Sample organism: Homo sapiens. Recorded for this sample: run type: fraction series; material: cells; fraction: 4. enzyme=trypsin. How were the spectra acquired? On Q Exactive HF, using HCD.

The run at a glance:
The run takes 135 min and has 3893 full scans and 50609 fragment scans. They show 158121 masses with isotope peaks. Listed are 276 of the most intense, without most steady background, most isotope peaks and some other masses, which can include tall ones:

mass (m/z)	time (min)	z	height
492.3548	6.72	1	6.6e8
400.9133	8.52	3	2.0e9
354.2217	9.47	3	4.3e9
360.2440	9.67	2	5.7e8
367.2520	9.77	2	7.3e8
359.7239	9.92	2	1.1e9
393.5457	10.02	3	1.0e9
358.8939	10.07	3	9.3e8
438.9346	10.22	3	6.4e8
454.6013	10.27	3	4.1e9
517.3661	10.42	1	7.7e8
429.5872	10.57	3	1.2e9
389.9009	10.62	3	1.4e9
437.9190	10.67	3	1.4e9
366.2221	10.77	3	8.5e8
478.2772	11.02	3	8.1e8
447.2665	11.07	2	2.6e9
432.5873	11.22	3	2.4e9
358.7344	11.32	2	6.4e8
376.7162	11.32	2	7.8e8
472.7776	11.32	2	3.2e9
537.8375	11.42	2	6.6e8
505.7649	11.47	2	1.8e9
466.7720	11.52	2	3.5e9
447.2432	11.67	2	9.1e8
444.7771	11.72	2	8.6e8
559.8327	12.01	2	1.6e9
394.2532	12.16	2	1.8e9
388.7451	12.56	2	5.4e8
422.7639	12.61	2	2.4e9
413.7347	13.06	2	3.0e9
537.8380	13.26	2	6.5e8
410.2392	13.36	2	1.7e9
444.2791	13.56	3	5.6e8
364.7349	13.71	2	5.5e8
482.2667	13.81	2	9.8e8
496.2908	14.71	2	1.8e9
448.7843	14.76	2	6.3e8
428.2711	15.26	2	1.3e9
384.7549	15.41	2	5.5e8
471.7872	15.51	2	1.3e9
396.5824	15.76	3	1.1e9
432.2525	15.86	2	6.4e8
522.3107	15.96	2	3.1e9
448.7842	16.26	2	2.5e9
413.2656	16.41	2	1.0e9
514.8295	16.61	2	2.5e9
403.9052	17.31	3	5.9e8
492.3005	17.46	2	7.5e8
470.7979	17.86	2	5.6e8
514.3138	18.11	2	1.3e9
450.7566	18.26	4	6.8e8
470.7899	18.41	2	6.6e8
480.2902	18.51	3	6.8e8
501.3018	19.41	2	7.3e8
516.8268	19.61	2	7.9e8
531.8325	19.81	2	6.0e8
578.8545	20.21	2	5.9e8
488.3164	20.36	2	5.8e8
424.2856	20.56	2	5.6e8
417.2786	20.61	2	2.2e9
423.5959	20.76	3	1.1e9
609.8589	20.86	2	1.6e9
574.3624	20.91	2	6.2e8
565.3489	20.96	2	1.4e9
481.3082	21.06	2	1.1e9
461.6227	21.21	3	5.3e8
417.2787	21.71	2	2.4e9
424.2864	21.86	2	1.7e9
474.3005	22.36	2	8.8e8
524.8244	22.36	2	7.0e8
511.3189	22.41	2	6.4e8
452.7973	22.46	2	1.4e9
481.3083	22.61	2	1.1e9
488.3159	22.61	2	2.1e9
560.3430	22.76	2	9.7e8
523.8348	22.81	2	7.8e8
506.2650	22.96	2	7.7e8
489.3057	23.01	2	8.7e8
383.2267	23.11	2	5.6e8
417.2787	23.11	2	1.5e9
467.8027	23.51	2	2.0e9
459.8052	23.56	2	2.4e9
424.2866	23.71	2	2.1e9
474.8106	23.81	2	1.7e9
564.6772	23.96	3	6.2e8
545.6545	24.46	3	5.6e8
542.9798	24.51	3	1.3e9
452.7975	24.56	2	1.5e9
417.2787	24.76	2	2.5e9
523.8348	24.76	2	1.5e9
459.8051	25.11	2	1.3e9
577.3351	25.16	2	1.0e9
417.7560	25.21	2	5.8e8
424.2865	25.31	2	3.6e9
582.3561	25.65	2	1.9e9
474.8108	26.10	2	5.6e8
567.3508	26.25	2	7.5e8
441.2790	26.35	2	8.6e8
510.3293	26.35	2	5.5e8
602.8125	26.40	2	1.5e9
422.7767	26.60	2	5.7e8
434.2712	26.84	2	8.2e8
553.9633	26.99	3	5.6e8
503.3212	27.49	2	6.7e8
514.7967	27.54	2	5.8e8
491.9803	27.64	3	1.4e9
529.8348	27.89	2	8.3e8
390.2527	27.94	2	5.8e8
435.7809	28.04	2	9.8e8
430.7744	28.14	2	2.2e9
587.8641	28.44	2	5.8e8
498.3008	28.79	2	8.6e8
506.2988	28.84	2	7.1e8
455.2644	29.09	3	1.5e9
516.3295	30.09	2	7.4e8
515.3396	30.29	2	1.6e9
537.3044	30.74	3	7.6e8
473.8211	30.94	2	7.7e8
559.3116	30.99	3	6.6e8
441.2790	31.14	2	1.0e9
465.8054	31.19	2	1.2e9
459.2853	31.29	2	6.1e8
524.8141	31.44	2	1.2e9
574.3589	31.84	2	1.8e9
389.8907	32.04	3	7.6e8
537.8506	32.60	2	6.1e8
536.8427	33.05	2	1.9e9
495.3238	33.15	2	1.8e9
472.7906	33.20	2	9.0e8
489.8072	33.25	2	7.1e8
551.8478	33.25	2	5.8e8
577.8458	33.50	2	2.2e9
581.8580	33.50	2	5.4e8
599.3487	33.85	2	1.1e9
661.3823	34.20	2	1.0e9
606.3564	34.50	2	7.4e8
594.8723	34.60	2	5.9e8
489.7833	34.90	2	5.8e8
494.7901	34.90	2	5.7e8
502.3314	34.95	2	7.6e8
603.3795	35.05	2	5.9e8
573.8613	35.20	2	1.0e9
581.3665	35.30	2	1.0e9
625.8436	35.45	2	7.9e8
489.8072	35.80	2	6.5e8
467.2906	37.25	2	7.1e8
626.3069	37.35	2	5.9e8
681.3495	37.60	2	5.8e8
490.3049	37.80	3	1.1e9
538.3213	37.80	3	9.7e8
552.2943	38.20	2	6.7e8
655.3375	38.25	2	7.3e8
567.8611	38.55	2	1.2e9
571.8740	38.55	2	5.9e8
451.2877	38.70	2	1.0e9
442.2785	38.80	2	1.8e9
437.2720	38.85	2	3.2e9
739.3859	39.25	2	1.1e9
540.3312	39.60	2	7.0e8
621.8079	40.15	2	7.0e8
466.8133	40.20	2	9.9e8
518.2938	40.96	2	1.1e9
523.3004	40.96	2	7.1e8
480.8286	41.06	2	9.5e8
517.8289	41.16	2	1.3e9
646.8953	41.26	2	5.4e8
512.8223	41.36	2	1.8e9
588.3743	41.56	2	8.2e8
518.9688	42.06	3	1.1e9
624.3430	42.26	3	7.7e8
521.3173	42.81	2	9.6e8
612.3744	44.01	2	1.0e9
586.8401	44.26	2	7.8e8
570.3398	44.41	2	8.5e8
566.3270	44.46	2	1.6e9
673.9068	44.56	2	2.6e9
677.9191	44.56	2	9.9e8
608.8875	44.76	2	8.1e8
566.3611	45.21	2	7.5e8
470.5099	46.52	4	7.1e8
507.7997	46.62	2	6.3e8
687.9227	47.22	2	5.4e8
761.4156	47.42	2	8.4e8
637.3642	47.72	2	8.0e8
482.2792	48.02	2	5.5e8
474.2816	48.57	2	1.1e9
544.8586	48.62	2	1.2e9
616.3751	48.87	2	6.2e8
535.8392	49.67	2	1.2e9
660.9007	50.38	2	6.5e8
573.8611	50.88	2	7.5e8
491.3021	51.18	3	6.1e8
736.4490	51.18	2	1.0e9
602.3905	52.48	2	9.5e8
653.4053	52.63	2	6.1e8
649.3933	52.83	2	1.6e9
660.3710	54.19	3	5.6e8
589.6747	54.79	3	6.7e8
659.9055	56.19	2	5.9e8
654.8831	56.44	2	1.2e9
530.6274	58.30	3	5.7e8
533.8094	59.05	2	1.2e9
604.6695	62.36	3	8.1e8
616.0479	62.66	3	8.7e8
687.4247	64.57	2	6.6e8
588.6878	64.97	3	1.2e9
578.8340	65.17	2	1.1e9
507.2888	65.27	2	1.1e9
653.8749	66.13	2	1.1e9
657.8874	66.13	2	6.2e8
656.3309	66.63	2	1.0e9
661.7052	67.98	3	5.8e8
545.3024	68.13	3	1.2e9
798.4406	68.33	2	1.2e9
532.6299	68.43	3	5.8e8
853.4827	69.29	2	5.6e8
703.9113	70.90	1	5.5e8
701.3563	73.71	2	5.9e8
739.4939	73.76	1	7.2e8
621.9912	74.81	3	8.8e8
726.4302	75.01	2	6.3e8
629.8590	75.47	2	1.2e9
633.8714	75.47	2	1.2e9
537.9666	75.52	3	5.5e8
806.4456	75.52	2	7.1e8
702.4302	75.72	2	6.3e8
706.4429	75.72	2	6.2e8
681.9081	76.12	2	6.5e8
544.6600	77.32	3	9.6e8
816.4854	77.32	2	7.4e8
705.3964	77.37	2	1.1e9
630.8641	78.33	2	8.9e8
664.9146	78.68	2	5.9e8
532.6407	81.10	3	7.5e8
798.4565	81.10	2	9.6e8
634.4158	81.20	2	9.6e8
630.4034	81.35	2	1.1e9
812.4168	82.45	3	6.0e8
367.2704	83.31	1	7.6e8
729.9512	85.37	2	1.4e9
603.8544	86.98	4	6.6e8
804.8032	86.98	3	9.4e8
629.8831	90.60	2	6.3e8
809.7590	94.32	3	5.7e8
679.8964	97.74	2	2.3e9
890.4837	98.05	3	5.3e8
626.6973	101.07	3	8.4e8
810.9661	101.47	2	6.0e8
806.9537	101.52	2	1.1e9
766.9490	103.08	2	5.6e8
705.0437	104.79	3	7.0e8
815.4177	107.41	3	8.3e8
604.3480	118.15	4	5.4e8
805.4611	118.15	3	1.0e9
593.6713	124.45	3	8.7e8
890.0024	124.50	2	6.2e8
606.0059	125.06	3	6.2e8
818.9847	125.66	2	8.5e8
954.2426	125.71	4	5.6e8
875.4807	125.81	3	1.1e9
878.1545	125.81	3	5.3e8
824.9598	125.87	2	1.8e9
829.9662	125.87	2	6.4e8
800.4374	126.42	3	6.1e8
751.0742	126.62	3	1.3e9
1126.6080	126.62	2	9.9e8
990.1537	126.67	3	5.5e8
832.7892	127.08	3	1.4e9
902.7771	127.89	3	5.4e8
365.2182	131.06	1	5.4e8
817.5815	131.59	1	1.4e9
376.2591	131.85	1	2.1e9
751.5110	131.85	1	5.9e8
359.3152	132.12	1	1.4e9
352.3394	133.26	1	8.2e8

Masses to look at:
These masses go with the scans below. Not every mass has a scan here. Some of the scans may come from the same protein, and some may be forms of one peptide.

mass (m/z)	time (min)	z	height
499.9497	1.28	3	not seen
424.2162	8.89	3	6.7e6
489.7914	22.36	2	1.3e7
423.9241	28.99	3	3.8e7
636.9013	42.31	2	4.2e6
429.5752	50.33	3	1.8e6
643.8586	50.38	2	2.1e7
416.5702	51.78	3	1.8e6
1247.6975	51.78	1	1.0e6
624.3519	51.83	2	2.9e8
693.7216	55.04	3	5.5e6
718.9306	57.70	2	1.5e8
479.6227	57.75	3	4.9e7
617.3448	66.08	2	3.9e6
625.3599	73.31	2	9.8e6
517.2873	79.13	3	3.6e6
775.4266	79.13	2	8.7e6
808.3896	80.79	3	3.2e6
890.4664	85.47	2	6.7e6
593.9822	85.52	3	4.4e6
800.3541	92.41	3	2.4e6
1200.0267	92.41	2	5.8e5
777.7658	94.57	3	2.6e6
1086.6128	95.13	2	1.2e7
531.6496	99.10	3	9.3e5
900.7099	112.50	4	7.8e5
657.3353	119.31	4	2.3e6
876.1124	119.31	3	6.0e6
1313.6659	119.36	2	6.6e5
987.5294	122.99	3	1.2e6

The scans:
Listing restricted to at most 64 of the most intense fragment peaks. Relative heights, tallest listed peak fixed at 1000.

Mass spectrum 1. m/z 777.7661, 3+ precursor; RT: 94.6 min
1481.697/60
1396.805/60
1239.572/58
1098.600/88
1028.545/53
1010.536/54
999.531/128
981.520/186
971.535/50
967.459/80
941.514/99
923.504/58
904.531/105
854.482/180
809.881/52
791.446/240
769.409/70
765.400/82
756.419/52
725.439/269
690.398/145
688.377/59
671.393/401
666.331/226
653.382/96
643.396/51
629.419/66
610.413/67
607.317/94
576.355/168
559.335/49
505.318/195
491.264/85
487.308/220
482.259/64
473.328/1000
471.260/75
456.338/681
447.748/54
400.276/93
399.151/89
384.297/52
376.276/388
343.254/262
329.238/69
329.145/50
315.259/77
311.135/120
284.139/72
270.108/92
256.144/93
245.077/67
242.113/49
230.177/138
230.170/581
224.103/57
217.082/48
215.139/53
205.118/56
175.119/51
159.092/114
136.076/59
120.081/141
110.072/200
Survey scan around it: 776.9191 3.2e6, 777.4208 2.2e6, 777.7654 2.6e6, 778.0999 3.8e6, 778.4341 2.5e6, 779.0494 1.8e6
Labelled peaks:
m/z 376.276: y1 +K[TMT6plex]
m/z 505.318: y2 +E
m/z 576.355: y3 +A
m/z 690.398: y4 +N
m/z 791.446: y5 +T
m/z 904.531: y6 +L
m/z 343.254: b1 +[TMT6plex]-I
m/z 456.338: b2 +I
m/z 610.413: b4 +PG
m/z 725.439: b5 +D
m/z 854.482: b6 +E
m/z 941.514: b7 +S
m/z 1028.545: b8 +S
m/z 487.308: y2-H2O
m/z 923.504: b7-H2O
m/z 1010.536: b8-H2O
m/z 315.259: a1
m/z 270.108: int PGD
m/z 399.151: int PGDE
m/z 230.170: whole tag
Top hit: [TMT6plex]-IIPGDESSNATLLTNAEK[TMT6plex]
Posterior probability: 99%

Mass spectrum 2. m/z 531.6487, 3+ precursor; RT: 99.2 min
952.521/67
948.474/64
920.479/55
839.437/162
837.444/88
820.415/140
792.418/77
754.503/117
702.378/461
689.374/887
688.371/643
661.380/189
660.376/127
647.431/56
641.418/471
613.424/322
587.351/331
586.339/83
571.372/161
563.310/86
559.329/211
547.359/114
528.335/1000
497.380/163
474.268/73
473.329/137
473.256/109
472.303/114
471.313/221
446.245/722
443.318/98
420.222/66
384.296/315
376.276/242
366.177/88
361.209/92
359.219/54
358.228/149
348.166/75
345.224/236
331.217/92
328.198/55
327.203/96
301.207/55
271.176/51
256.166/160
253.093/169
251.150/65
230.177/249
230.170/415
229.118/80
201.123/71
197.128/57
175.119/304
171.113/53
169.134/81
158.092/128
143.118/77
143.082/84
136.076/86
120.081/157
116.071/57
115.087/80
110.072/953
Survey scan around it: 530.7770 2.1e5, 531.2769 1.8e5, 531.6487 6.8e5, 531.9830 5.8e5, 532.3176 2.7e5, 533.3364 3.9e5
Labelled peaks:
m/z 175.119: y1 +R
m/z 345.224: y3 +GI
m/z 474.268: y4 +E
m/z 587.351: y5 +I
m/z 702.378: y6 +D
m/z 839.437: y7 +H
m/z 420.222: y7 2+
m/z 952.521: y8 +L
m/z 301.207: b1 +[TMT6plex]-A
m/z 358.228: b2 +G
m/z 471.313: b3 +L
m/z 528.335: b4 +G
m/z 641.418: b5 +I
m/z 754.503: b6 +L
m/z 158.092: y1-NH3
m/z 271.176: y2-NH3
m/z 328.198: y3-NH3
m/z 443.318: a3
m/z 613.424: a5
m/z 366.177: int LHD
m/z 110.072: imm. H
m/z 230.170: whole tag
Top hit: [TMT6plex]-AGLGILHDIEGIR
Posterior probability: 99%

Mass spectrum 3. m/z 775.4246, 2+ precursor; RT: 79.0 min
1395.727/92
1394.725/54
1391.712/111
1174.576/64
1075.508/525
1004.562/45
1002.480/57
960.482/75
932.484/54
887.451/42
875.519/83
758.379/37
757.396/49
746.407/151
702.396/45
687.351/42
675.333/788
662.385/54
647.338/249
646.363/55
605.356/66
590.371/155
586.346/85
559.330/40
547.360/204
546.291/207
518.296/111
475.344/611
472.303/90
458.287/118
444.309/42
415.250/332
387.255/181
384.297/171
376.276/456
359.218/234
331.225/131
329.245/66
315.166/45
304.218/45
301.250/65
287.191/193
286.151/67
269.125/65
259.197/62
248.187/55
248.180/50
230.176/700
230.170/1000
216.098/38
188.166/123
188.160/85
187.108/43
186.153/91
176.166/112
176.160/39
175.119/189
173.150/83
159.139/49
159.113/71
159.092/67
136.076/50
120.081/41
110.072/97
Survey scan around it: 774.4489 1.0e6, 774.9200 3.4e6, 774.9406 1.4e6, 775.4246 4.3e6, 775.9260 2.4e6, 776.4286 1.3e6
Labelled peaks:
m/z 376.276: y1 +K[TMT6plex]
m/z 475.344: y2 +V
m/z 590.371: y3 +D
m/z 875.519: y5 +VW
m/z 1004.562: y6 +E
m/z 287.191: b1 +[TMT6plex]-G
m/z 415.250: b2 +Q
m/z 546.291: b3 +M
m/z 675.333: b4 +E
m/z 960.482: b6 +VW
m/z 1075.508: b7 +D
m/z 1174.576: b8 +V
m/z 259.197: a1
m/z 387.255: a2
m/z 518.296: a3
m/z 647.338: a4
m/z 932.484: a6
m/z 159.092: imm. W
m/z 230.170: whole tag
Top hit: [TMT6plex]-GQMEVWDVK[TMT6plex]
Posterior probability: 99%

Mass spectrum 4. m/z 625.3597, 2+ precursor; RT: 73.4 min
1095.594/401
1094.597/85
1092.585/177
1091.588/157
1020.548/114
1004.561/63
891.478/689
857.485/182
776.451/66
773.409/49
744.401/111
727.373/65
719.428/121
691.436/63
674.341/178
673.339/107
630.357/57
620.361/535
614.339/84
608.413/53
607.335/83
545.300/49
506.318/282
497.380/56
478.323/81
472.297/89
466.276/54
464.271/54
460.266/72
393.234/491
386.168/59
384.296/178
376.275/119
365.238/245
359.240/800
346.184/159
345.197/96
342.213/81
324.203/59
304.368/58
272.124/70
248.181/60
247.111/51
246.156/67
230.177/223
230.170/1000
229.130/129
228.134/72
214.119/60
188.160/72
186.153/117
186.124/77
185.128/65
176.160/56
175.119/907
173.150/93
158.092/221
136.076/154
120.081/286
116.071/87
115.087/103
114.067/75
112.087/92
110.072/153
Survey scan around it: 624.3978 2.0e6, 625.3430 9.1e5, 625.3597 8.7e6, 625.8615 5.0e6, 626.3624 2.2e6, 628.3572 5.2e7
Labelled peaks:
m/z 175.119: y1 +R
m/z 246.156: y2 +A
m/z 359.240: y3 +L
m/z 630.357: y6 +VGD
m/z 744.401: y7 +N
m/z 857.485: y8 +I
m/z 393.234: b1 +[TMT6plex]-Y
m/z 506.318: b2 +I
m/z 620.361: b3 +N
m/z 719.428: b4 +V
m/z 776.451: b5 +G
m/z 891.478: b6 +D
m/z 1004.561: b7 +L
m/z 158.092: y1-NH3
m/z 229.130: y2-NH3
m/z 342.213: y3-NH3
m/z 727.373: y7-NH3
m/z 365.238: a1
m/z 478.323: a2
m/z 691.436: a4
m/z 185.128: int LA
m/z 186.124: int NV-CO
m/z 214.119: int NV
m/z 228.134: int IN
m/z 272.124: int VGD
m/z 386.168: int NVGD
m/z 112.087: imm. R-NH3
m/z 136.076: imm. Y
m/z 230.170: whole tag
Top hit: [TMT6plex]-YINVGDLAR
Posterior probability: 99%

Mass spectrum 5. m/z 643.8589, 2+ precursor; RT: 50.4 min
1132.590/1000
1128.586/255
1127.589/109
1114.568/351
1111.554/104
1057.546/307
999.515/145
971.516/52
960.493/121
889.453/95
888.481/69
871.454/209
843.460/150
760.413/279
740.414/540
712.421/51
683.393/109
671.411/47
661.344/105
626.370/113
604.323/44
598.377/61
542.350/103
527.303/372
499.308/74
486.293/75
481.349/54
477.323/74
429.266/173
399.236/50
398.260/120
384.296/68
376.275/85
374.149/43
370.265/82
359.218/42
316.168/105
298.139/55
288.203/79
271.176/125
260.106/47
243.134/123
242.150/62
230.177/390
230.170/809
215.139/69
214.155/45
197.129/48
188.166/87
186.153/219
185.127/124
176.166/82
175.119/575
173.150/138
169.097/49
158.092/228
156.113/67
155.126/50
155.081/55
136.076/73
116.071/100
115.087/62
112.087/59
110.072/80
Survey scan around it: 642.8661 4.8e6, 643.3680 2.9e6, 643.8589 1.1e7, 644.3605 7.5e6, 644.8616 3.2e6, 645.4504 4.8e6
Labelled peaks:
m/z 175.119: y1 +R
m/z 288.203: y2 +L
m/z 604.323: y5 +GMQ
m/z 661.344: y6 +G
m/z 760.413: y7 +V
m/z 889.453: y8 +E
m/z 960.493: y9 +A
m/z 398.260: b2 +[TMT6plex]-PA
m/z 527.303: b3 +E
m/z 626.370: b4 +V
m/z 683.393: b5 +G
m/z 740.414: b6 +G
m/z 871.454: b7 +M
m/z 999.515: b8 +Q
m/z 158.092: y1-NH3
m/z 271.176: y2-NH3
m/z 399.236: y3-NH3
m/z 370.265: a2
m/z 499.308: a3
m/z 598.377: a4
m/z 712.421: a6
m/z 843.460: a7
m/z 971.516: a8
m/z 374.149: int GGMQ
m/z 112.087: imm. R-NH3
m/z 230.170: whole tag
Top hit: [TMT6plex]-PAEVGGMQLR
Posterior probability: 99%

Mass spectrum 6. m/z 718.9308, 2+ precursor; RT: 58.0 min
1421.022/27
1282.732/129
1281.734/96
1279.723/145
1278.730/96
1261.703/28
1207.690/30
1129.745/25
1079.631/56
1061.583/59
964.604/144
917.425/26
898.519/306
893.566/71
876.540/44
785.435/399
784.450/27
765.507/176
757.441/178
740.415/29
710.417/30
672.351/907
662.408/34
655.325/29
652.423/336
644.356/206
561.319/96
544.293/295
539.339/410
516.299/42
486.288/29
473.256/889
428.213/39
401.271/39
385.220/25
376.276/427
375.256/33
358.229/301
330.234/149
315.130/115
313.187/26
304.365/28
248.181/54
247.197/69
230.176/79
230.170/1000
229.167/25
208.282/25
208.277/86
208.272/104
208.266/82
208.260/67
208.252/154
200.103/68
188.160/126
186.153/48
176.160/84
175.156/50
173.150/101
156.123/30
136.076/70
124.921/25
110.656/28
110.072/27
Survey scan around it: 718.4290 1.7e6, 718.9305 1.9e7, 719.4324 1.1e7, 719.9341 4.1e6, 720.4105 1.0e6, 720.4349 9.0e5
Labelled peaks:
m/z 376.276: y1 +K[TMT6plex]
m/z 539.339: y2 +Y
m/z 652.423: y3 +L
m/z 765.507: y4 +I
m/z 893.566: y5 +Q
m/z 964.604: y6 +A
m/z 1079.631: y7 +D
m/z 358.229: b1 +[TMT6plex]-Q
m/z 473.256: b2 +D
m/z 544.293: b3 +A
m/z 672.351: b4 +Q
m/z 785.435: b5 +I
m/z 898.519: b6 +L
m/z 1061.583: b7 +Y
m/z 876.540: y5-NH3
m/z 655.325: b4-NH3
m/z 330.234: a1
m/z 516.299: a3
m/z 644.356: a4
m/z 757.441: a5
m/z 710.417: p-NH3 2+
m/z 200.103: int AQ
m/z 313.187: int AQI
m/z 315.130: int DAQ
m/z 428.213: int DAQI
m/z 136.076: imm. Y
m/z 230.170: whole tag
Top hit: [TMT6plex]-QDAQILYK[TMT6plex]
Posterior probability: 99%

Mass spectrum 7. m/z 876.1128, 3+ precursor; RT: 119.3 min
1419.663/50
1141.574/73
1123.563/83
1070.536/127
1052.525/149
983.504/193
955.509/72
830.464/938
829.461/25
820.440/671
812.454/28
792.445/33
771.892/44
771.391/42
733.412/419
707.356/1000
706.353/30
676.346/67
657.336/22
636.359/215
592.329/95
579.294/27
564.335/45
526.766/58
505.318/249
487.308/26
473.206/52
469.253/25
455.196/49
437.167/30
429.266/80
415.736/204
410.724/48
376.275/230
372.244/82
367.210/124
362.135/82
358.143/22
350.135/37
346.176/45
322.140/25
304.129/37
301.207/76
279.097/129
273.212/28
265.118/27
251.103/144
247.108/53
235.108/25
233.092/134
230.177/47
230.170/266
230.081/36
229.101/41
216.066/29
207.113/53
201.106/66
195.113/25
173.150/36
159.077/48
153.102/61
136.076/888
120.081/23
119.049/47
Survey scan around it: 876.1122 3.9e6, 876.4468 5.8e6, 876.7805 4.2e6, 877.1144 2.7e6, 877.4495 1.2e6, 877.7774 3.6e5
Labelled peaks:
m/z 376.275: y1 +K[TMT6plex]
m/z 505.318: y2 +E
m/z 636.359: y3 +M
m/z 733.412: y4 +P
m/z 367.210: y4 2+
m/z 830.464: y5 +P
m/z 415.736: y5 2+
m/z 301.207: b1 +[TMT6plex]-A
m/z 372.244: b2 +A
m/z 429.266: b3 +G
m/z 592.329: b4 +Y
m/z 707.356: b5 +D
m/z 820.440: b6 +L
m/z 983.504: b7 +Y
m/z 1070.536: b8 +S
m/z 1141.574: b9 +A
m/z 1419.663: b11 +YD
m/z 487.308: y2-H2O
m/z 812.454: y5-H2O
m/z 1052.525: b8-H2O
m/z 1123.563: b9-H2O
m/z 273.212: a1
m/z 564.335: a4
m/z 792.445: a6
m/z 955.509: a7
m/z 159.077: int SA
m/z 195.113: int PP
m/z 201.106: int PM-CO
m/z 207.113: int AY-CO
m/z 229.101: int PM
m/z 233.092: int YS-H2O
m/z 235.108: int AY
m/z 247.108: int YT-H2O
m/z 251.103: int YS
m/z 265.118: int YT
m/z 279.097: int YD
m/z 304.129: int YSA-H2O
m/z 322.140: int YSA
m/z 350.135: int AYD
m/z 358.143: int PME
m/z 437.167: int SAYD
m/z 455.196: int PPME
m/z 136.076: imm. Y
m/z 230.170: whole tag
Top hit: [TMT6plex]-AAGYDLYSAYDYTIPPMEK[TMT6plex]
Posterior probability: 99%

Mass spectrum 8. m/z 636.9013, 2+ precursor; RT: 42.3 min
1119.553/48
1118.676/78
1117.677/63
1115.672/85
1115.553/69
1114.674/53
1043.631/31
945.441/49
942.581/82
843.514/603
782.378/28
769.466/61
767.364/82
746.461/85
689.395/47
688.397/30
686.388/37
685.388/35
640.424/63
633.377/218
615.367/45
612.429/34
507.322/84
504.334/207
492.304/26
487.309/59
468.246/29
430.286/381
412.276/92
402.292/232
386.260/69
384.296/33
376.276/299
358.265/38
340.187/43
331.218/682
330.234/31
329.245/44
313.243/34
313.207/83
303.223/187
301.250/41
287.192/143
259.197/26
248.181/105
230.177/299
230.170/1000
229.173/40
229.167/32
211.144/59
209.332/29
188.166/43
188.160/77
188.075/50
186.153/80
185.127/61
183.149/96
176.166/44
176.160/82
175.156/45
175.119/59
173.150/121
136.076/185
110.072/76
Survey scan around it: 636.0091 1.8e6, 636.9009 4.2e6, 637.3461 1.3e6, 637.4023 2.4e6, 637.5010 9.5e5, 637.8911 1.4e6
Labelled peaks:
m/z 376.276: y1 +K[TMT6plex]
m/z 504.334: y2 +Q
m/z 633.377: y3 +E
m/z 746.461: y4 +I
m/z 843.514: y5 +P
m/z 942.581: y6 +V
m/z 331.218: b1 +[TMT6plex]-T
m/z 430.286: b2 +V
m/z 640.424: b4 +PI
m/z 769.466: b5 +E
m/z 358.265: y1-H2O
m/z 487.309: y2-NH3
m/z 615.367: y3-H2O
m/z 412.276: b2-H2O
m/z 303.223: a1
m/z 402.292: a2
m/z 612.429: a4
m/z 183.149: int PI-CO
m/z 211.144: int PI
m/z 340.187: int PIE
m/z 468.246: int PIEQ
m/z 230.170: whole tag
Top hit: [TMT6plex]-TVPIEQK[TMT6plex]
Posterior probability: 99%

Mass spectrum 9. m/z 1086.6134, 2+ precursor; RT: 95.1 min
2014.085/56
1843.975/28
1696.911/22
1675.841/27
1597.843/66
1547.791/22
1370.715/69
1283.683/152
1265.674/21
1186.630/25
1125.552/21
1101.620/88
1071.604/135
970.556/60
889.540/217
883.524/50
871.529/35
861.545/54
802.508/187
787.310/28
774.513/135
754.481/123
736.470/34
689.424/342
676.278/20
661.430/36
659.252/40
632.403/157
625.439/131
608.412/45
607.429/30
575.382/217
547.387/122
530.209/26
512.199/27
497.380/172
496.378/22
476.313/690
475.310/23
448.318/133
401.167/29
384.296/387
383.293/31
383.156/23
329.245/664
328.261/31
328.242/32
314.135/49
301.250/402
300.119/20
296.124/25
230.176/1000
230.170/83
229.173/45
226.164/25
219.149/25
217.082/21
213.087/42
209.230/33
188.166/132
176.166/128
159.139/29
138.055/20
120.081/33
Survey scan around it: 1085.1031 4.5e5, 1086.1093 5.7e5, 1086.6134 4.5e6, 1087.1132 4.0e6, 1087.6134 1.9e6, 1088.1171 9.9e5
Labelled peaks: no assignments
Top hit: none found

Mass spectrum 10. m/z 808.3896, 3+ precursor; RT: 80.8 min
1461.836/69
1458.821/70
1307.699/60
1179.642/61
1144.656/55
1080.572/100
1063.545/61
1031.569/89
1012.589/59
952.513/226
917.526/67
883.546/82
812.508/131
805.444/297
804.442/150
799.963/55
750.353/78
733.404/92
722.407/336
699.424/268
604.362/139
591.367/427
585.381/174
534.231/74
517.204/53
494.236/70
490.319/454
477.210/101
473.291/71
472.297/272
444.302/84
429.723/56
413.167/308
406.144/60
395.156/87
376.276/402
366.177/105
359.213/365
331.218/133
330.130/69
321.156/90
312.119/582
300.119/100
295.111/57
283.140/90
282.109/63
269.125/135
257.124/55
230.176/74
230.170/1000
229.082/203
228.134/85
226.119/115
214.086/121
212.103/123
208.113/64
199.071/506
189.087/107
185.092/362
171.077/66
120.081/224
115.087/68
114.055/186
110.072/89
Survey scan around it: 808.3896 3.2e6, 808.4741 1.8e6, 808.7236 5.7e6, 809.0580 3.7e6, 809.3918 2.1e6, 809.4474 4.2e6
Labelled peaks:
m/z 376.276: y1 +K[TMT6plex]
m/z 490.319: y2 +N
m/z 591.367: y3 +T
m/z 722.407: y4 +M
m/z 114.055: b1 +[Acetyl]-A
m/z 229.082: b2 +D
m/z 330.130: b3 +T
m/z 473.291: y2-NH3
m/z 805.444: y5-CH4SO
m/z 952.513: y6-CH4SO
m/z 1080.572: y7-CH4SO
m/z 1179.642: y8-CH4SO
m/z 1307.699: y10-CH4SO
m/z 312.119: b3-H2O
m/z 413.167: b4-H2O
m/z 228.134: int GAV
m/z 257.124: int QGA
m/z 269.125: int PNG
m/z 283.140: int GPQ
m/z 366.177: int PNGP
m/z 494.236: int PNGPQ
m/z 120.081: imm. F
m/z 230.170: whole tag
Top hit: [Acetyl]-ADTTPNGPQGAGAVQFM[Oxidation]MTNK[TMT6plex]
Posterior probability: 90%
Likely co-fragmented peptide: [TMT6plex]-ELLNLAENNK[TMT6plex], 2+, precursor 808.48. Ions: b2 472.297, b3 585.381, y3 604.362, b4 699.424, y4 733.404, y5 804.442, b5 812.508, b6 883.546, y6 917.526, b7 1012.589, y7 1031.569, y8 1144.656

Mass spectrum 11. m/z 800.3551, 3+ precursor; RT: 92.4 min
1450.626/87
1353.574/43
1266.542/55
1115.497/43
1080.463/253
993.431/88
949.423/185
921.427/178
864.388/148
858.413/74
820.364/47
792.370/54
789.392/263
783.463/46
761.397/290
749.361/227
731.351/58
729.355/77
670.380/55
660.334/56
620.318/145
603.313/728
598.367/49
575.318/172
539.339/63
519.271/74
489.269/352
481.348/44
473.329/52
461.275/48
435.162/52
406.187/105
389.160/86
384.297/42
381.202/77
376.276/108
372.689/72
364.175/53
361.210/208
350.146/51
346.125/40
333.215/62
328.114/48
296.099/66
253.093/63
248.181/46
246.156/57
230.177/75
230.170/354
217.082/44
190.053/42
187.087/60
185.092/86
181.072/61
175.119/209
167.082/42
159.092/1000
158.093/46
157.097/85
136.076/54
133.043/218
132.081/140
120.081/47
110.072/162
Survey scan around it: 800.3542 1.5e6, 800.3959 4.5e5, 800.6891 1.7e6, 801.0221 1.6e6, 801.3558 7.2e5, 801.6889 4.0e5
Labelled peaks:
m/z 175.119: y1 +R
m/z 246.156: y2 +A
m/z 406.187: y3 +C[Carbamidomethyl]
m/z 519.271: y4 +L
m/z 620.318: y5 +T
m/z 749.361: y6 +E
m/z 864.388: y7 +D
m/z 993.431: y8 +E
m/z 1080.463: y9 +S
m/z 1266.542: y10 +W
m/z 1353.574: y11 +S
m/z 1450.626: y12 +P
m/z 361.210: b1 +[TMT6plex]-M
m/z 489.269: b2 +Q
m/z 603.313: b3 +N
m/z 789.392: b4 +W
m/z 949.423: b5 +C[Carbamidomethyl]
m/z 158.093: y1-NH3
m/z 389.160: y3-NH3
m/z 731.351: y6-H2O
m/z 1115.497: b7-H2O
m/z 333.215: a1
m/z 461.275: a2
m/z 575.318: a3
m/z 761.397: a4
m/z 921.427: a5
m/z 157.097: int PS-CO
m/z 167.082: int PS-H2O
m/z 185.092: int PS
m/z 217.082: int SE
m/z 328.114: int DET-H2O
m/z 346.125: int DET
m/z 133.043: imm. C(cam)
m/z 159.092: imm. W
m/z 230.170: whole tag
Top hit: [TMT6plex]-MQNWC[Carbamidomethyl]PSWSEDETLC[Carbamidomethyl]AR
Posterior probability: 99%

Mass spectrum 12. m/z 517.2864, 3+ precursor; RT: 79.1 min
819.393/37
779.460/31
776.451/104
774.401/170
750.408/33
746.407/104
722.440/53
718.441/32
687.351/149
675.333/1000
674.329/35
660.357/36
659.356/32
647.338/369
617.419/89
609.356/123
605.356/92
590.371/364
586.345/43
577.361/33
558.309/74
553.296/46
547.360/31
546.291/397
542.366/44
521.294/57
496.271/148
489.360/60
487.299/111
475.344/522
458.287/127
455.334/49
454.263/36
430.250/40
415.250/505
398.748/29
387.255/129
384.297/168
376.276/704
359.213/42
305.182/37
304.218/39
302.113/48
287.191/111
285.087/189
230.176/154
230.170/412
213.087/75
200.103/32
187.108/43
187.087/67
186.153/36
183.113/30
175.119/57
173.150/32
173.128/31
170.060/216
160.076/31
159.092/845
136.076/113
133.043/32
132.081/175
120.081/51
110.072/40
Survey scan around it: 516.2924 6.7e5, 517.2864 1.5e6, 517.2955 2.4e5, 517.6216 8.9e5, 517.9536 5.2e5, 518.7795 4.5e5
Same neutral mass as scan 3, in a different charge state and at about the same time. The peaks in common include that scan's b1, b2, b3, b4, y1, y2 and y3.
Labelled peaks:
m/z 376.276: y1 +K[TMT6plex]
m/z 475.344: y2 +V
m/z 590.371: y3 +D
m/z 776.451: y4 +W
m/z 287.191: b1 +[TMT6plex]-G
m/z 415.250: b2 +Q
m/z 546.291: b3 +M
m/z 675.333: b4 +E
m/z 774.401: b5 +V
m/z 387.255: a2
m/z 647.338: a4
m/z 746.407: a5
m/z 302.113: int WD
m/z 159.092: imm. W
m/z 230.170: whole tag
Top hit: [TMT6plex]-GQMEVWDVK[TMT6plex]
Posterior probability: 99%

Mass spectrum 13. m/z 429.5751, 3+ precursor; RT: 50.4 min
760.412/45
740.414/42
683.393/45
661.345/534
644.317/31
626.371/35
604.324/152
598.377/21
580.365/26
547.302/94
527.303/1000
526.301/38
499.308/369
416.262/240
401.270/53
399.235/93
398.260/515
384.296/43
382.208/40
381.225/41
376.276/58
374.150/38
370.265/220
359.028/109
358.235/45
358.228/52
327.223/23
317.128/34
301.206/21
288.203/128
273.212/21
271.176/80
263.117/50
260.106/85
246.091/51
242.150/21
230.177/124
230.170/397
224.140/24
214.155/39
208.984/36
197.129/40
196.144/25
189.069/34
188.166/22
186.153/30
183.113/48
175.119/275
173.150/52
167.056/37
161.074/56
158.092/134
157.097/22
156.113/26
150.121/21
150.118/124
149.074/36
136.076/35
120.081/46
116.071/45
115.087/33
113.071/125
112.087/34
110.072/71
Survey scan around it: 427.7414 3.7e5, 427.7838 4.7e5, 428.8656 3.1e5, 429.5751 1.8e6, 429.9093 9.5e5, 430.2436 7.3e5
The same neutral mass as scan 5, in a different charge state and at about the same time. Shared peaks include scan 5's b4, b5, b6, y1, y2, y5, y6 and y7.
Labelled peaks:
m/z 175.119: y1 +R
m/z 288.203: y2 +L
m/z 416.262: y3 +Q
m/z 547.302: y4 +M
m/z 604.324: y5 +G
m/z 661.345: y6 +G
m/z 760.412: y7 +V
m/z 327.223: b1 +[TMT6plex]-P
m/z 398.260: b2 +A
m/z 527.303: b3 +E
m/z 626.371: b4 +V
m/z 683.393: b5 +G
m/z 740.414: b6 +G
m/z 158.092: y1-NH3
m/z 271.176: y2-NH3
m/z 399.235: y3-NH3
m/z 644.317: y6-NH3
m/z 370.265: a2
m/z 499.308: a3
m/z 598.377: a4
m/z 157.097: int VG
m/z 161.074: int GM-CO
m/z 189.069: int GM
m/z 214.155: int QL-CO
m/z 242.150: int QL
m/z 246.091: int GGM
m/z 260.106: int MQ
m/z 317.128: int GMQ
m/z 374.150: int GGMQ
m/z 112.087: imm. R-NH3
m/z 230.170: whole tag
Top hit: [TMT6plex]-PAEVGGMQLR
Posterior probability: 99%

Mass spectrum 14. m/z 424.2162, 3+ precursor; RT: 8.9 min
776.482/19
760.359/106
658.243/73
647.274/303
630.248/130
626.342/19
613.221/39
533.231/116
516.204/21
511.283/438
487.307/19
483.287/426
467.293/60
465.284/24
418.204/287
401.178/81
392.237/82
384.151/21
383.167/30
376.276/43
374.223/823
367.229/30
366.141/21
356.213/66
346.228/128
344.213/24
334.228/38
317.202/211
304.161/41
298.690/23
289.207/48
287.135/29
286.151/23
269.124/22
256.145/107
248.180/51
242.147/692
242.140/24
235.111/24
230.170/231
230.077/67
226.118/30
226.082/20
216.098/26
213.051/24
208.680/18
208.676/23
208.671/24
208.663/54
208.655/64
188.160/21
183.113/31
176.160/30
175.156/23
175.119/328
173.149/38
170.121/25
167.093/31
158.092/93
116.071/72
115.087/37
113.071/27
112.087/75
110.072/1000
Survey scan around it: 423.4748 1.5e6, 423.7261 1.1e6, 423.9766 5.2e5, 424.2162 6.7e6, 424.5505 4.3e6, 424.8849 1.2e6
Labelled peaks:
m/z 175.119: y1 +R
m/z 304.161: y2 +E
m/z 418.204: y3 +N
m/z 533.231: y4 +D
m/z 647.274: y5 +N
m/z 760.359: y6 +L
m/z 317.202: b1 +[TMT6plex]-S
m/z 374.223: b2 +G
m/z 511.283: b3 +H
m/z 256.145: b3 2+
m/z 158.092: y1-NH3
m/z 286.151: y2-H2O
m/z 287.135: y2-NH3
m/z 401.178: y3-NH3
m/z 516.204: y4-NH3
m/z 630.248: y5-NH3
m/z 356.213: b2-H2O
m/z 289.207: a1
m/z 346.228: a2
m/z 483.287: a3
m/z 230.077: int ND
m/z 110.072: imm. H
m/z 112.087: imm. R-NH3
m/z 230.170: whole tag
Top hit: [TMT6plex]-SGHLNDNER
Posterior probability: 99%

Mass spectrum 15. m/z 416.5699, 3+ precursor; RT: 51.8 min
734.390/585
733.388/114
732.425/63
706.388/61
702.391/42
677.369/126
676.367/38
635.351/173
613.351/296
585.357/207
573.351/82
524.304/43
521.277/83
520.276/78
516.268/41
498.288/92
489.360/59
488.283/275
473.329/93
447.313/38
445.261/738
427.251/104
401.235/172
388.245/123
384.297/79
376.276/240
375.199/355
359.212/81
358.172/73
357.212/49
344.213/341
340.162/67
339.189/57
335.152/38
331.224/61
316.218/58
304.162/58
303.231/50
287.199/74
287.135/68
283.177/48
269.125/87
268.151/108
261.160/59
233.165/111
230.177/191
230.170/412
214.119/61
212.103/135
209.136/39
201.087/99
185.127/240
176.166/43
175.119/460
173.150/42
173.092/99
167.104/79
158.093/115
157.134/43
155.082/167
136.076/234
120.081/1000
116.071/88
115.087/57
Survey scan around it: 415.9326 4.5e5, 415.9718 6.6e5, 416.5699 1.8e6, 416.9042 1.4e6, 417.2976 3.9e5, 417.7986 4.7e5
Labelled peaks:
m/z 175.119: y1 +R
m/z 304.162: y2 +E
m/z 375.199: y3 +A
m/z 488.283: y4 +L
m/z 635.351: y5 +F
m/z 706.388: y6 +A
m/z 344.213: b1 +[TMT6plex]-N
m/z 445.261: b2 +T
m/z 613.351: b4 +PA
m/z 158.093: y1-NH3
m/z 287.135: y2-NH3
m/z 358.172: y3-NH3
m/z 427.251: b2-H2O
m/z 524.304: b3-H2O
m/z 316.218: a1
m/z 585.357: a4
m/z 157.134: int LA-CO
m/z 173.092: int AE-CO
m/z 185.127: int LA
m/z 201.087: int AE
m/z 233.165: int FL-CO
m/z 261.160: int FL
m/z 120.081: imm. F
m/z 230.170: whole tag
Top hit: [TMT6plex]-NTPAFLAER
Posterior probability: 99%

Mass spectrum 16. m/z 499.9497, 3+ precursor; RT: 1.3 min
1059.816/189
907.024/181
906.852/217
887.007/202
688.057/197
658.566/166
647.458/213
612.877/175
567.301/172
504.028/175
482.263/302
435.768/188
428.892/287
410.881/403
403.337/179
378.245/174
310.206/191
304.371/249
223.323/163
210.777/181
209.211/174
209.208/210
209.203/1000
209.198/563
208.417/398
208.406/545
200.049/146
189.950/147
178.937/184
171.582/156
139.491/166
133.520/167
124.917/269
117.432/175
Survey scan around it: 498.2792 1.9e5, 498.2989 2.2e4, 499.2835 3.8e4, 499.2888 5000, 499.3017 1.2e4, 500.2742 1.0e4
Labelled peaks: no assignments
Top hit: unknown

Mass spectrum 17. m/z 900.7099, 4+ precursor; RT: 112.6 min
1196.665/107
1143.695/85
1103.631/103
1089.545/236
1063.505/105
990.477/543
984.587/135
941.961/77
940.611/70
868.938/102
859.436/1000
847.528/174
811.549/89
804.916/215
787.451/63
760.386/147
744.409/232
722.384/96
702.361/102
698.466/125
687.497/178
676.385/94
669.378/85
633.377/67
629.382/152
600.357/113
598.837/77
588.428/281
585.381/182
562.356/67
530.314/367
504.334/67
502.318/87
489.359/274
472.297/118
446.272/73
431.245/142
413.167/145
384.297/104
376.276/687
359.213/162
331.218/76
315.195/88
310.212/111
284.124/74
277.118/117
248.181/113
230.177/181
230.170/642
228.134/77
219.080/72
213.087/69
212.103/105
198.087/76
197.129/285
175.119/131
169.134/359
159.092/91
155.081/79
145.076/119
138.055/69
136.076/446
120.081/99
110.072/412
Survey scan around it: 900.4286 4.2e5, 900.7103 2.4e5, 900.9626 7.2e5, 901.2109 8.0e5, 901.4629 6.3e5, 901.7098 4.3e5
Labelled peaks:
m/z 376.276: y1 +K[TMT6plex]
m/z 489.359: y2 +I
m/z 588.428: y3 +V
m/z 687.497: y4 +V
m/z 847.528: y5 +C[Carbamidomethyl]
m/z 984.587: y6 +H
m/z 1196.665: y8 +PD
m/z 598.837: y8 2+
m/z 804.916: y12 2+
m/z 431.245: b2 +[TMT6plex]-SN
m/z 530.314: b3 +V
m/z 629.382: b4 +V
m/z 744.409: b5 +D
m/z 859.436: b6 +D
m/z 990.477: b7 +M
m/z 1089.545: b8 +V
m/z 502.318: a3
m/z 155.081: int PG
m/z 169.134: int PV-CO
m/z 197.129: int PV
m/z 212.103: int NP
m/z 213.087: int PD
m/z 228.134: int VQ
m/z 284.124: int PGE
m/z 310.212: int PVL
m/z 413.167: int PGEE
m/z 110.072: imm. H
m/z 136.076: imm. Y
m/z 230.170: whole tag
Top hit: [TMT6plex]-SNVVDDMVQSNPVLYTPGEEPDHC[Carbamidomethyl]VVIK[TMT6plex]
Posterior probability: 99%

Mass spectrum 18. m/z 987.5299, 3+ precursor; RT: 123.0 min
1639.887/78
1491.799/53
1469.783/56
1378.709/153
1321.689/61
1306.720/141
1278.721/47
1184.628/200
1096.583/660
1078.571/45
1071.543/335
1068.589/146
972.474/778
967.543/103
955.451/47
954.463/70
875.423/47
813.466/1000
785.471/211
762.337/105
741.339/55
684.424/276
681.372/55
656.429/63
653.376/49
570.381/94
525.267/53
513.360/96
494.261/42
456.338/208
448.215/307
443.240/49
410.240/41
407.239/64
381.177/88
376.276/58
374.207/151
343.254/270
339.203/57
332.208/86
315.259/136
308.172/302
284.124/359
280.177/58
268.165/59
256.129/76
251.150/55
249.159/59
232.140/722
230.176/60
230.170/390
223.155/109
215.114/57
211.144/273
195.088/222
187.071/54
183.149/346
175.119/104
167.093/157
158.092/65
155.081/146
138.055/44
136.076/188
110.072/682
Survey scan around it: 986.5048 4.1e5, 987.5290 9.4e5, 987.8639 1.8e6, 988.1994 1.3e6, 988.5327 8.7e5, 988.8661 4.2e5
Labelled peaks:
m/z 175.119: y1 +R
m/z 232.140: y2 +G
m/z 448.215: y4 +TD
m/z 762.337: y8
m/z 875.423: y9 +L
m/z 972.474: y10 +P
m/z 1071.543: y11 +V
m/z 1184.628: y12 +I
m/z 1321.689: y13 +H
m/z 1378.709: y14 +G
m/z 1491.799: y15 +I
m/z 343.254: b1 +[TMT6plex]-I
m/z 456.338: b2 +L
m/z 513.360: b3 +G
m/z 570.381: b4 +G
m/z 684.424: b5 +N
m/z 813.466: b6 +E
m/z 967.543: b8 +PG
m/z 1096.583: b9 +E
m/z 1306.720: b11 +PI
m/z 1469.783: b12 +Y
m/z 1639.887: b14 +IG
m/z 158.092: y1-NH3
m/z 215.114: y2-NH3
m/z 954.463: y10-H2O
m/z 955.451: y10-NH3
m/z 1078.571: b9-H2O
m/z 315.259: a1
m/z 656.429: a5
m/z 785.471: a6
m/z 1068.589: a9
m/z 1278.721: a11
m/z 155.081: int PG
m/z 167.093: int GH-CO
m/z 183.149: int PI-CO
m/z 187.071: int GE
m/z 195.088: int GH
m/z 211.144: int PI
m/z 223.155: int HI-CO
m/z 251.150: int HI
m/z 268.165: int PLG
m/z 284.124: int EPG
m/z 308.172: int IGH
m/z 339.203: int PLGA
m/z 374.207: int PIY
m/z 381.177: int PGEP
m/z 407.239: int GHIV
m/z 410.240: int PLGAA
m/z 494.261: int PGEPI
m/z 525.267: int PLGAAD
m/z 681.372: int PIYIGH
m/z 110.072: imm. H
m/z 136.076: imm. Y
m/z 230.170: whole tag
Top hit: [TMT6plex]-ILGGNEPGEPIYIGHIVPLGAADTDGR
Posterior probability: 99%

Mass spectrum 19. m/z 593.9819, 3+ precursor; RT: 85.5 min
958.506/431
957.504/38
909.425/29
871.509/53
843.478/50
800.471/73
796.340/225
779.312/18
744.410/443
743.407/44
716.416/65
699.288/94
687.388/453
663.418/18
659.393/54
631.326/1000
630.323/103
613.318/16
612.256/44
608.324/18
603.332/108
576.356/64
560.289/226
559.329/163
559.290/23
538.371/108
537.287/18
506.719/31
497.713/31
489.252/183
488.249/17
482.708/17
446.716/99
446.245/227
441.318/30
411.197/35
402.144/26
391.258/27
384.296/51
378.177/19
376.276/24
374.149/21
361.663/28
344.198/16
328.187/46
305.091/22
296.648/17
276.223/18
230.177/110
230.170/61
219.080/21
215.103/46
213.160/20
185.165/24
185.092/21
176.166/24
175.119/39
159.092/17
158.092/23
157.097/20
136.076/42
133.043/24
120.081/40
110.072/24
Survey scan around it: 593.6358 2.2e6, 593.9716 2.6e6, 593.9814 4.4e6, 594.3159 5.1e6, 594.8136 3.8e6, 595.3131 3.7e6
Labelled peaks:
m/z 175.119: y1 +R
m/z 612.256: y5
m/z 699.288: y6 +S
m/z 796.340: y7 +P
m/z 909.425: y8 +L
m/z 446.245: b2 +[TMT6plex]-TD
m/z 559.329: b3 +I
m/z 687.388: b4 +Q
m/z 800.471: b5 +I
m/z 871.509: b6 +A
m/z 158.092: y1-NH3
m/z 378.177: y3-NH3
m/z 779.312: y7-NH3
m/z 659.393: a4
m/z 305.091: int SGC[Carbamidomethyl]
m/z 402.144: int PSGC[Carbamidomethyl]
m/z 133.043: imm. C(cam)
m/z 136.076: imm. Y
m/z 230.170: whole tag
Top hit: [TMT6plex]-TDIQIALPSGC[Carbamidomethyl]YGR
Posterior probability: 99%

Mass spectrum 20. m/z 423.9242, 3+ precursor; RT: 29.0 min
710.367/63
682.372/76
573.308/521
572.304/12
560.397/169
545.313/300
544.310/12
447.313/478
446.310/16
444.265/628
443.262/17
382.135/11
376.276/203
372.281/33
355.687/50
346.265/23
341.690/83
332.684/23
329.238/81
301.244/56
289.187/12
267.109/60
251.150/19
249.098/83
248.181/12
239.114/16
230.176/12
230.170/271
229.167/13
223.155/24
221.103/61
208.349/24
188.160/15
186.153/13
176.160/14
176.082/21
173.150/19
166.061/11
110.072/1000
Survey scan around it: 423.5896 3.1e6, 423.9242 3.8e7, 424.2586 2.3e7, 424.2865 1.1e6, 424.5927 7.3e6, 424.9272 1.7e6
Labelled peaks:
m/z 376.276: y1 +K[TMT6plex]
m/z 447.313: y2 +A
m/z 560.397: y3 +L
m/z 329.238: b1 +[TMT6plex]-V
m/z 444.265: b2 +D
m/z 573.308: b3 +E
m/z 710.367: b4 +H
m/z 355.687: b4 2+
m/z 301.244: a1
m/z 545.313: a3
m/z 682.372: a4
m/z 223.155: int HL-CO
m/z 239.114: int EH-CO
m/z 249.098: int EH-H2O
m/z 251.150: int HL
m/z 267.109: int EH
m/z 382.135: int DEH
m/z 110.072: imm. H
m/z 230.170: whole tag
Top hit: [TMT6plex]-VDEHLAK[TMT6plex]
Posterior probability: 99%

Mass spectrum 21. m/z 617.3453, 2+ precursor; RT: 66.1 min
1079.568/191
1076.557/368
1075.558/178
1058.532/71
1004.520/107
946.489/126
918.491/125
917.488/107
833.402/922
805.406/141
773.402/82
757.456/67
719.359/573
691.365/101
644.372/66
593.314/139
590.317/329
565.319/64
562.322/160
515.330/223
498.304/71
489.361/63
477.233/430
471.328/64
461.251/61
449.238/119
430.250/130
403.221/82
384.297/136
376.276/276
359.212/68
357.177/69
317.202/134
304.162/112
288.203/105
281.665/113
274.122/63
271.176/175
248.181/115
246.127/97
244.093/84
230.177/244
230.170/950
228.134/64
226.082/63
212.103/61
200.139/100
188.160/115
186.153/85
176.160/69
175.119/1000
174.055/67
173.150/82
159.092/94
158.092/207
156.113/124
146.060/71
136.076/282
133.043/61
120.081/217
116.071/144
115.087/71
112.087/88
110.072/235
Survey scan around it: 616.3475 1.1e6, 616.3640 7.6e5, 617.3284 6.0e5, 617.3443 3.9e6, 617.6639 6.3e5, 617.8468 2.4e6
Labelled peaks:
m/z 175.119: y1 +R
m/z 288.203: y2 +L
m/z 515.330: y4 +NI
m/z 644.372: y5 +E
m/z 757.456: y6 +I
m/z 917.488: y7 +C[Carbamidomethyl]
m/z 317.202: b1 +[TMT6plex]-S
m/z 477.233: b2 +C[Carbamidomethyl]
m/z 590.317: b3 +I
m/z 719.359: b4 +E
m/z 833.402: b5 +N
m/z 946.489: b6 +I
m/z 158.092: y1-NH3
m/z 271.176: y2-NH3
m/z 498.304: y4-NH3
m/z 449.238: a2
m/z 562.322: a3
m/z 691.365: a4
m/z 805.406: a5
m/z 918.491: a6
m/z 200.139: int NI-CO
m/z 226.082: int EN-H2O
m/z 228.134: int NI
m/z 244.093: int EN
m/z 246.127: int C[Carbamidomethyl]I-CO
m/z 274.122: int C[Carbamidomethyl]I
m/z 357.177: int IEN
m/z 112.087: imm. R-NH3
m/z 133.043: imm. C(cam)
m/z 230.170: whole tag
Top hit: [TMT6plex]-SC[Carbamidomethyl]IENILR
Posterior probability: 99%

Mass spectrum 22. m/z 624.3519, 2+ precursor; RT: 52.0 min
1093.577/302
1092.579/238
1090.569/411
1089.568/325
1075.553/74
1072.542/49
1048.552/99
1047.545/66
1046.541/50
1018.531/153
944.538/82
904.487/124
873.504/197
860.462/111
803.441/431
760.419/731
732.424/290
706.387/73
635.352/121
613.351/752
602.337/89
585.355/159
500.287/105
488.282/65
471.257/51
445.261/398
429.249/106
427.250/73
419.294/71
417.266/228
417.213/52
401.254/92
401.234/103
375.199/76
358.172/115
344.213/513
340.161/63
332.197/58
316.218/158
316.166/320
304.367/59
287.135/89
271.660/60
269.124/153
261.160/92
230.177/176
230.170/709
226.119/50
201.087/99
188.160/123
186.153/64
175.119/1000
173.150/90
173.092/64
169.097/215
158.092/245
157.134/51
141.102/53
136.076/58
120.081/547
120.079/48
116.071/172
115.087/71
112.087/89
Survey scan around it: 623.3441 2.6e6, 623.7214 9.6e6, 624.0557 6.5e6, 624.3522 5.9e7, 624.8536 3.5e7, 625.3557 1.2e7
The same neutral mass as scan 15, in a different charge state and at about the same time. Recurring here: that scan's b1, b2, b4, y1, y3, y4, y5 and y6.
Labelled peaks:
m/z 175.119: y1 +R
m/z 375.199: y3 +AE
m/z 488.282: y4 +L
m/z 635.352: y5 +F
m/z 706.387: y6 +A
m/z 803.441: y7 +P
m/z 904.487: y8 +T
m/z 344.213: b1 +[TMT6plex]-N
m/z 445.261: b2 +T
m/z 613.351: b4 +PA
m/z 760.419: b5 +F
m/z 873.504: b6 +L
m/z 944.538: b7 +A
m/z 158.092: y1-NH3
m/z 287.135: y2-NH3
m/z 358.172: y3-NH3
m/z 471.257: y4-NH3
m/z 427.250: b2-H2O
m/z 316.218: a1
m/z 417.266: a2
m/z 585.355: a4
m/z 732.424: a5
m/z 141.102: int PA-CO
m/z 169.097: int PA
m/z 173.092: int AE-CO
m/z 201.087: int AE
m/z 261.160: int FL
m/z 316.166: int PAF
m/z 332.197: int AFL
m/z 417.213: int TPAF
m/z 429.249: int PAFL
m/z 500.287: int PAFLA
m/z 112.087: imm. R-NH3
m/z 120.081: imm. F
m/z 230.170: whole tag
Top hit: [TMT6plex]-NTPAFLAER
Posterior probability: 99%

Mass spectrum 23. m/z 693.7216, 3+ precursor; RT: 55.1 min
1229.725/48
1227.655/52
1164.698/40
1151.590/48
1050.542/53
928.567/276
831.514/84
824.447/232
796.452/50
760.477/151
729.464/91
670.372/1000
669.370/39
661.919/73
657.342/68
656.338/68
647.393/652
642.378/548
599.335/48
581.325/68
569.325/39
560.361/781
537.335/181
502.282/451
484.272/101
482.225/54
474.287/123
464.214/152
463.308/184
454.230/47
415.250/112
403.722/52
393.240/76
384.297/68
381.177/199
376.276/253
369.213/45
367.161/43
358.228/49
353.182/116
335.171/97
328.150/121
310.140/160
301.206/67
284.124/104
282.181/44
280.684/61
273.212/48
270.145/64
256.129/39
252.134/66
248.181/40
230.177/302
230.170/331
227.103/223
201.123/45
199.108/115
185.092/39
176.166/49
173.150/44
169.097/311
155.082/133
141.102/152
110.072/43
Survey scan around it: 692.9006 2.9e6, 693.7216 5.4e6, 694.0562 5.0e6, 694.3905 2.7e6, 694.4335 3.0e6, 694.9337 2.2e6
Labelled peaks:
m/z 376.276: y1 +K[TMT6plex]
m/z 463.308: y2 +S
m/z 560.361: y3 +P
m/z 280.684: y3 2+
m/z 647.393: y4 +S
m/z 760.477: y5 +I
m/z 831.514: y6 +A
m/z 928.567: y7 +P
m/z 301.206: b1 +[TMT6plex]-A
m/z 358.228: b2 +G
m/z 415.250: b3 +G
m/z 502.282: b4 +S
m/z 599.335: b5 +P
m/z 670.372: b6 +A
m/z 824.447: b8 +PG
m/z 1050.542: b10 +PE
m/z 1151.590: b11 +T
m/z 484.272: b4-H2O
m/z 581.325: b5-H2O
m/z 273.212: a1
m/z 474.287: a4
m/z 642.378: a6
m/z 796.452: a8
m/z 141.102: int PA-CO
m/z 155.082: int PG
m/z 169.097: int PA
m/z 185.092: int SP
m/z 199.108: int TP
m/z 201.123: int IS
m/z 227.103: int PE
m/z 252.134: int PGP
m/z 256.129: int SPA
m/z 270.145: int TPA
m/z 282.181: int PAI
m/z 284.124: int GPE
m/z 310.140: int PET-H2O
m/z 328.150: int PET
m/z 353.182: int SPAP
m/z 369.213: int PAIS
m/z 381.177: int PGPE
m/z 482.225: int PGPET
m/z 230.170: whole tag
Top hit: [TMT6plex]-AGGSPAPGPETPAISPSK[TMT6plex]
Posterior probability: 99%

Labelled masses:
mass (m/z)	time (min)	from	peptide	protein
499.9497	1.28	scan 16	unlabelled	-
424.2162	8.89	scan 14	[TMT6plex]-SGHLNDNER	IPO9
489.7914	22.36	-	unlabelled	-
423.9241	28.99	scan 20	[TMT6plex]-VDEHLAK[TMT6plex]	ANXA3
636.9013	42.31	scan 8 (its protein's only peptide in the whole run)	[TMT6plex]-TVPIEQK[TMT6plex]	N4BP1 (rests on one peptide)
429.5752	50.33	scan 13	[TMT6plex]-PAEVGGMQLR	DUT
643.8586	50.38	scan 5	[TMT6plex]-PAEVGGMQLR	DUT
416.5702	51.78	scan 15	[TMT6plex]-NTPAFLAER	ANXA3
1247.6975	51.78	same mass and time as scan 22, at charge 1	[TMT6plex]-NTPAFLAER	ANXA3
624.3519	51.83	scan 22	[TMT6plex]-NTPAFLAER	ANXA3
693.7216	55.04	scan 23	[TMT6plex]-AGGSPAPGPETPAISPSK[TMT6plex]	DUT
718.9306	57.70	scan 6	[TMT6plex]-QDAQILYK[TMT6plex]	ANXA3
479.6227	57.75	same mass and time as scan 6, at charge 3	[TMT6plex]-QDAQILYK[TMT6plex]	ANXA3
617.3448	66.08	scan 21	[TMT6plex]-SC[Carbamidomethyl]IENILR	ISYNA1
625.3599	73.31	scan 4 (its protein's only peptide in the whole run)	[TMT6plex]-YINVGDLAR	AK6 (rests on one peptide)
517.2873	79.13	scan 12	[TMT6plex]-GQMEVWDVK[TMT6plex]	EIF2A
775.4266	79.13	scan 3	[TMT6plex]-GQMEVWDVK[TMT6plex]	EIF2A
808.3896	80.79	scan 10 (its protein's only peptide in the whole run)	[Acetyl]-ADTTPNGPQGAGAVQFM[Oxidation]MTNK[TMT6plex]	TMEM33 (rests on one peptide)
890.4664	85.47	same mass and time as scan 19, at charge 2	[TMT6plex]-TDIQIALPSGC[Carbamidomethyl]YGR	DUT
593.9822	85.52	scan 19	[TMT6plex]-TDIQIALPSGC[Carbamidomethyl]YGR	DUT
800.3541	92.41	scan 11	[TMT6plex]-MQNWC[Carbamidomethyl]PSWSEDETLC[Carbamidomethyl]AR	EIF2A
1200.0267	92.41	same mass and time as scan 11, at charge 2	[TMT6plex]-MQNWC[Carbamidomethyl]PSWSEDETLC[Carbamidomethyl]AR	EIF2A
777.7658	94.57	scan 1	[TMT6plex]-IIPGDESSNATLLTNAEK[TMT6plex]	MAGI1
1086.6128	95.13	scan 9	unlabelled	-
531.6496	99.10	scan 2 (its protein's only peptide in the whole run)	[TMT6plex]-AGLGILHDIEGIR	OSGEPL1 (rests on one peptide)
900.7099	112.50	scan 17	[TMT6plex]-SNVVDDMVQSNPVLYTPGEEPDHC[Carbamidomethyl]VVIK[TMT6plex]	ISYNA1
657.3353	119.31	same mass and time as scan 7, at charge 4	[TMT6plex]-AAGYDLYSAYDYTIPPMEK[TMT6plex]	DUT
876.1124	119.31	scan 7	[TMT6plex]-AAGYDLYSAYDYTIPPMEK[TMT6plex]	DUT
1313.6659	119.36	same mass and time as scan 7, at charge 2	[TMT6plex]-AAGYDLYSAYDYTIPPMEK[TMT6plex]	DUT
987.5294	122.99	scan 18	[TMT6plex]-ILGGNEPGEPIYIGHIVPLGAADTDGR	MAGI1

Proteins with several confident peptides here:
- Scans 1 and 18: 2 peptides of Membrane-associated guanylate kinase, WW and PDZ domain-containing protein 1 (MAGI1, Q96QZ7). These scans cover residues 855-881 and 1090-1107 of its 1491 residues.
- Scans 3, 11 and 12: 2 peptides of Eukaryotic translation initiation factor 2A (EIF2A, Q9BY44). These scans cover residues 128-144 and 339-347 of its 585 residues.
- Scans 5, 7, 13, 19 and 23: 4 peptides of Deoxyuridine 5'-triphosphate nucleotidohydrolase, mitochondrial (DUT, P33316). These scans cover residues 85-102, 106-115, 133-151 and 156-169 of its 252 residues.
- Scans 6, 15, 20 and 22: 3 peptides of Annexin A3 (ANXA3, P12429). These scans cover residues 170-184 and 249-257 of its 323 residues.
- Scans 17 and 21: 2 peptides of Inositol-3-phosphate synthase 1 (ISYNA1, Q9NPH2). These scans cover residues 357-384 and 484-491 of its 558 residues.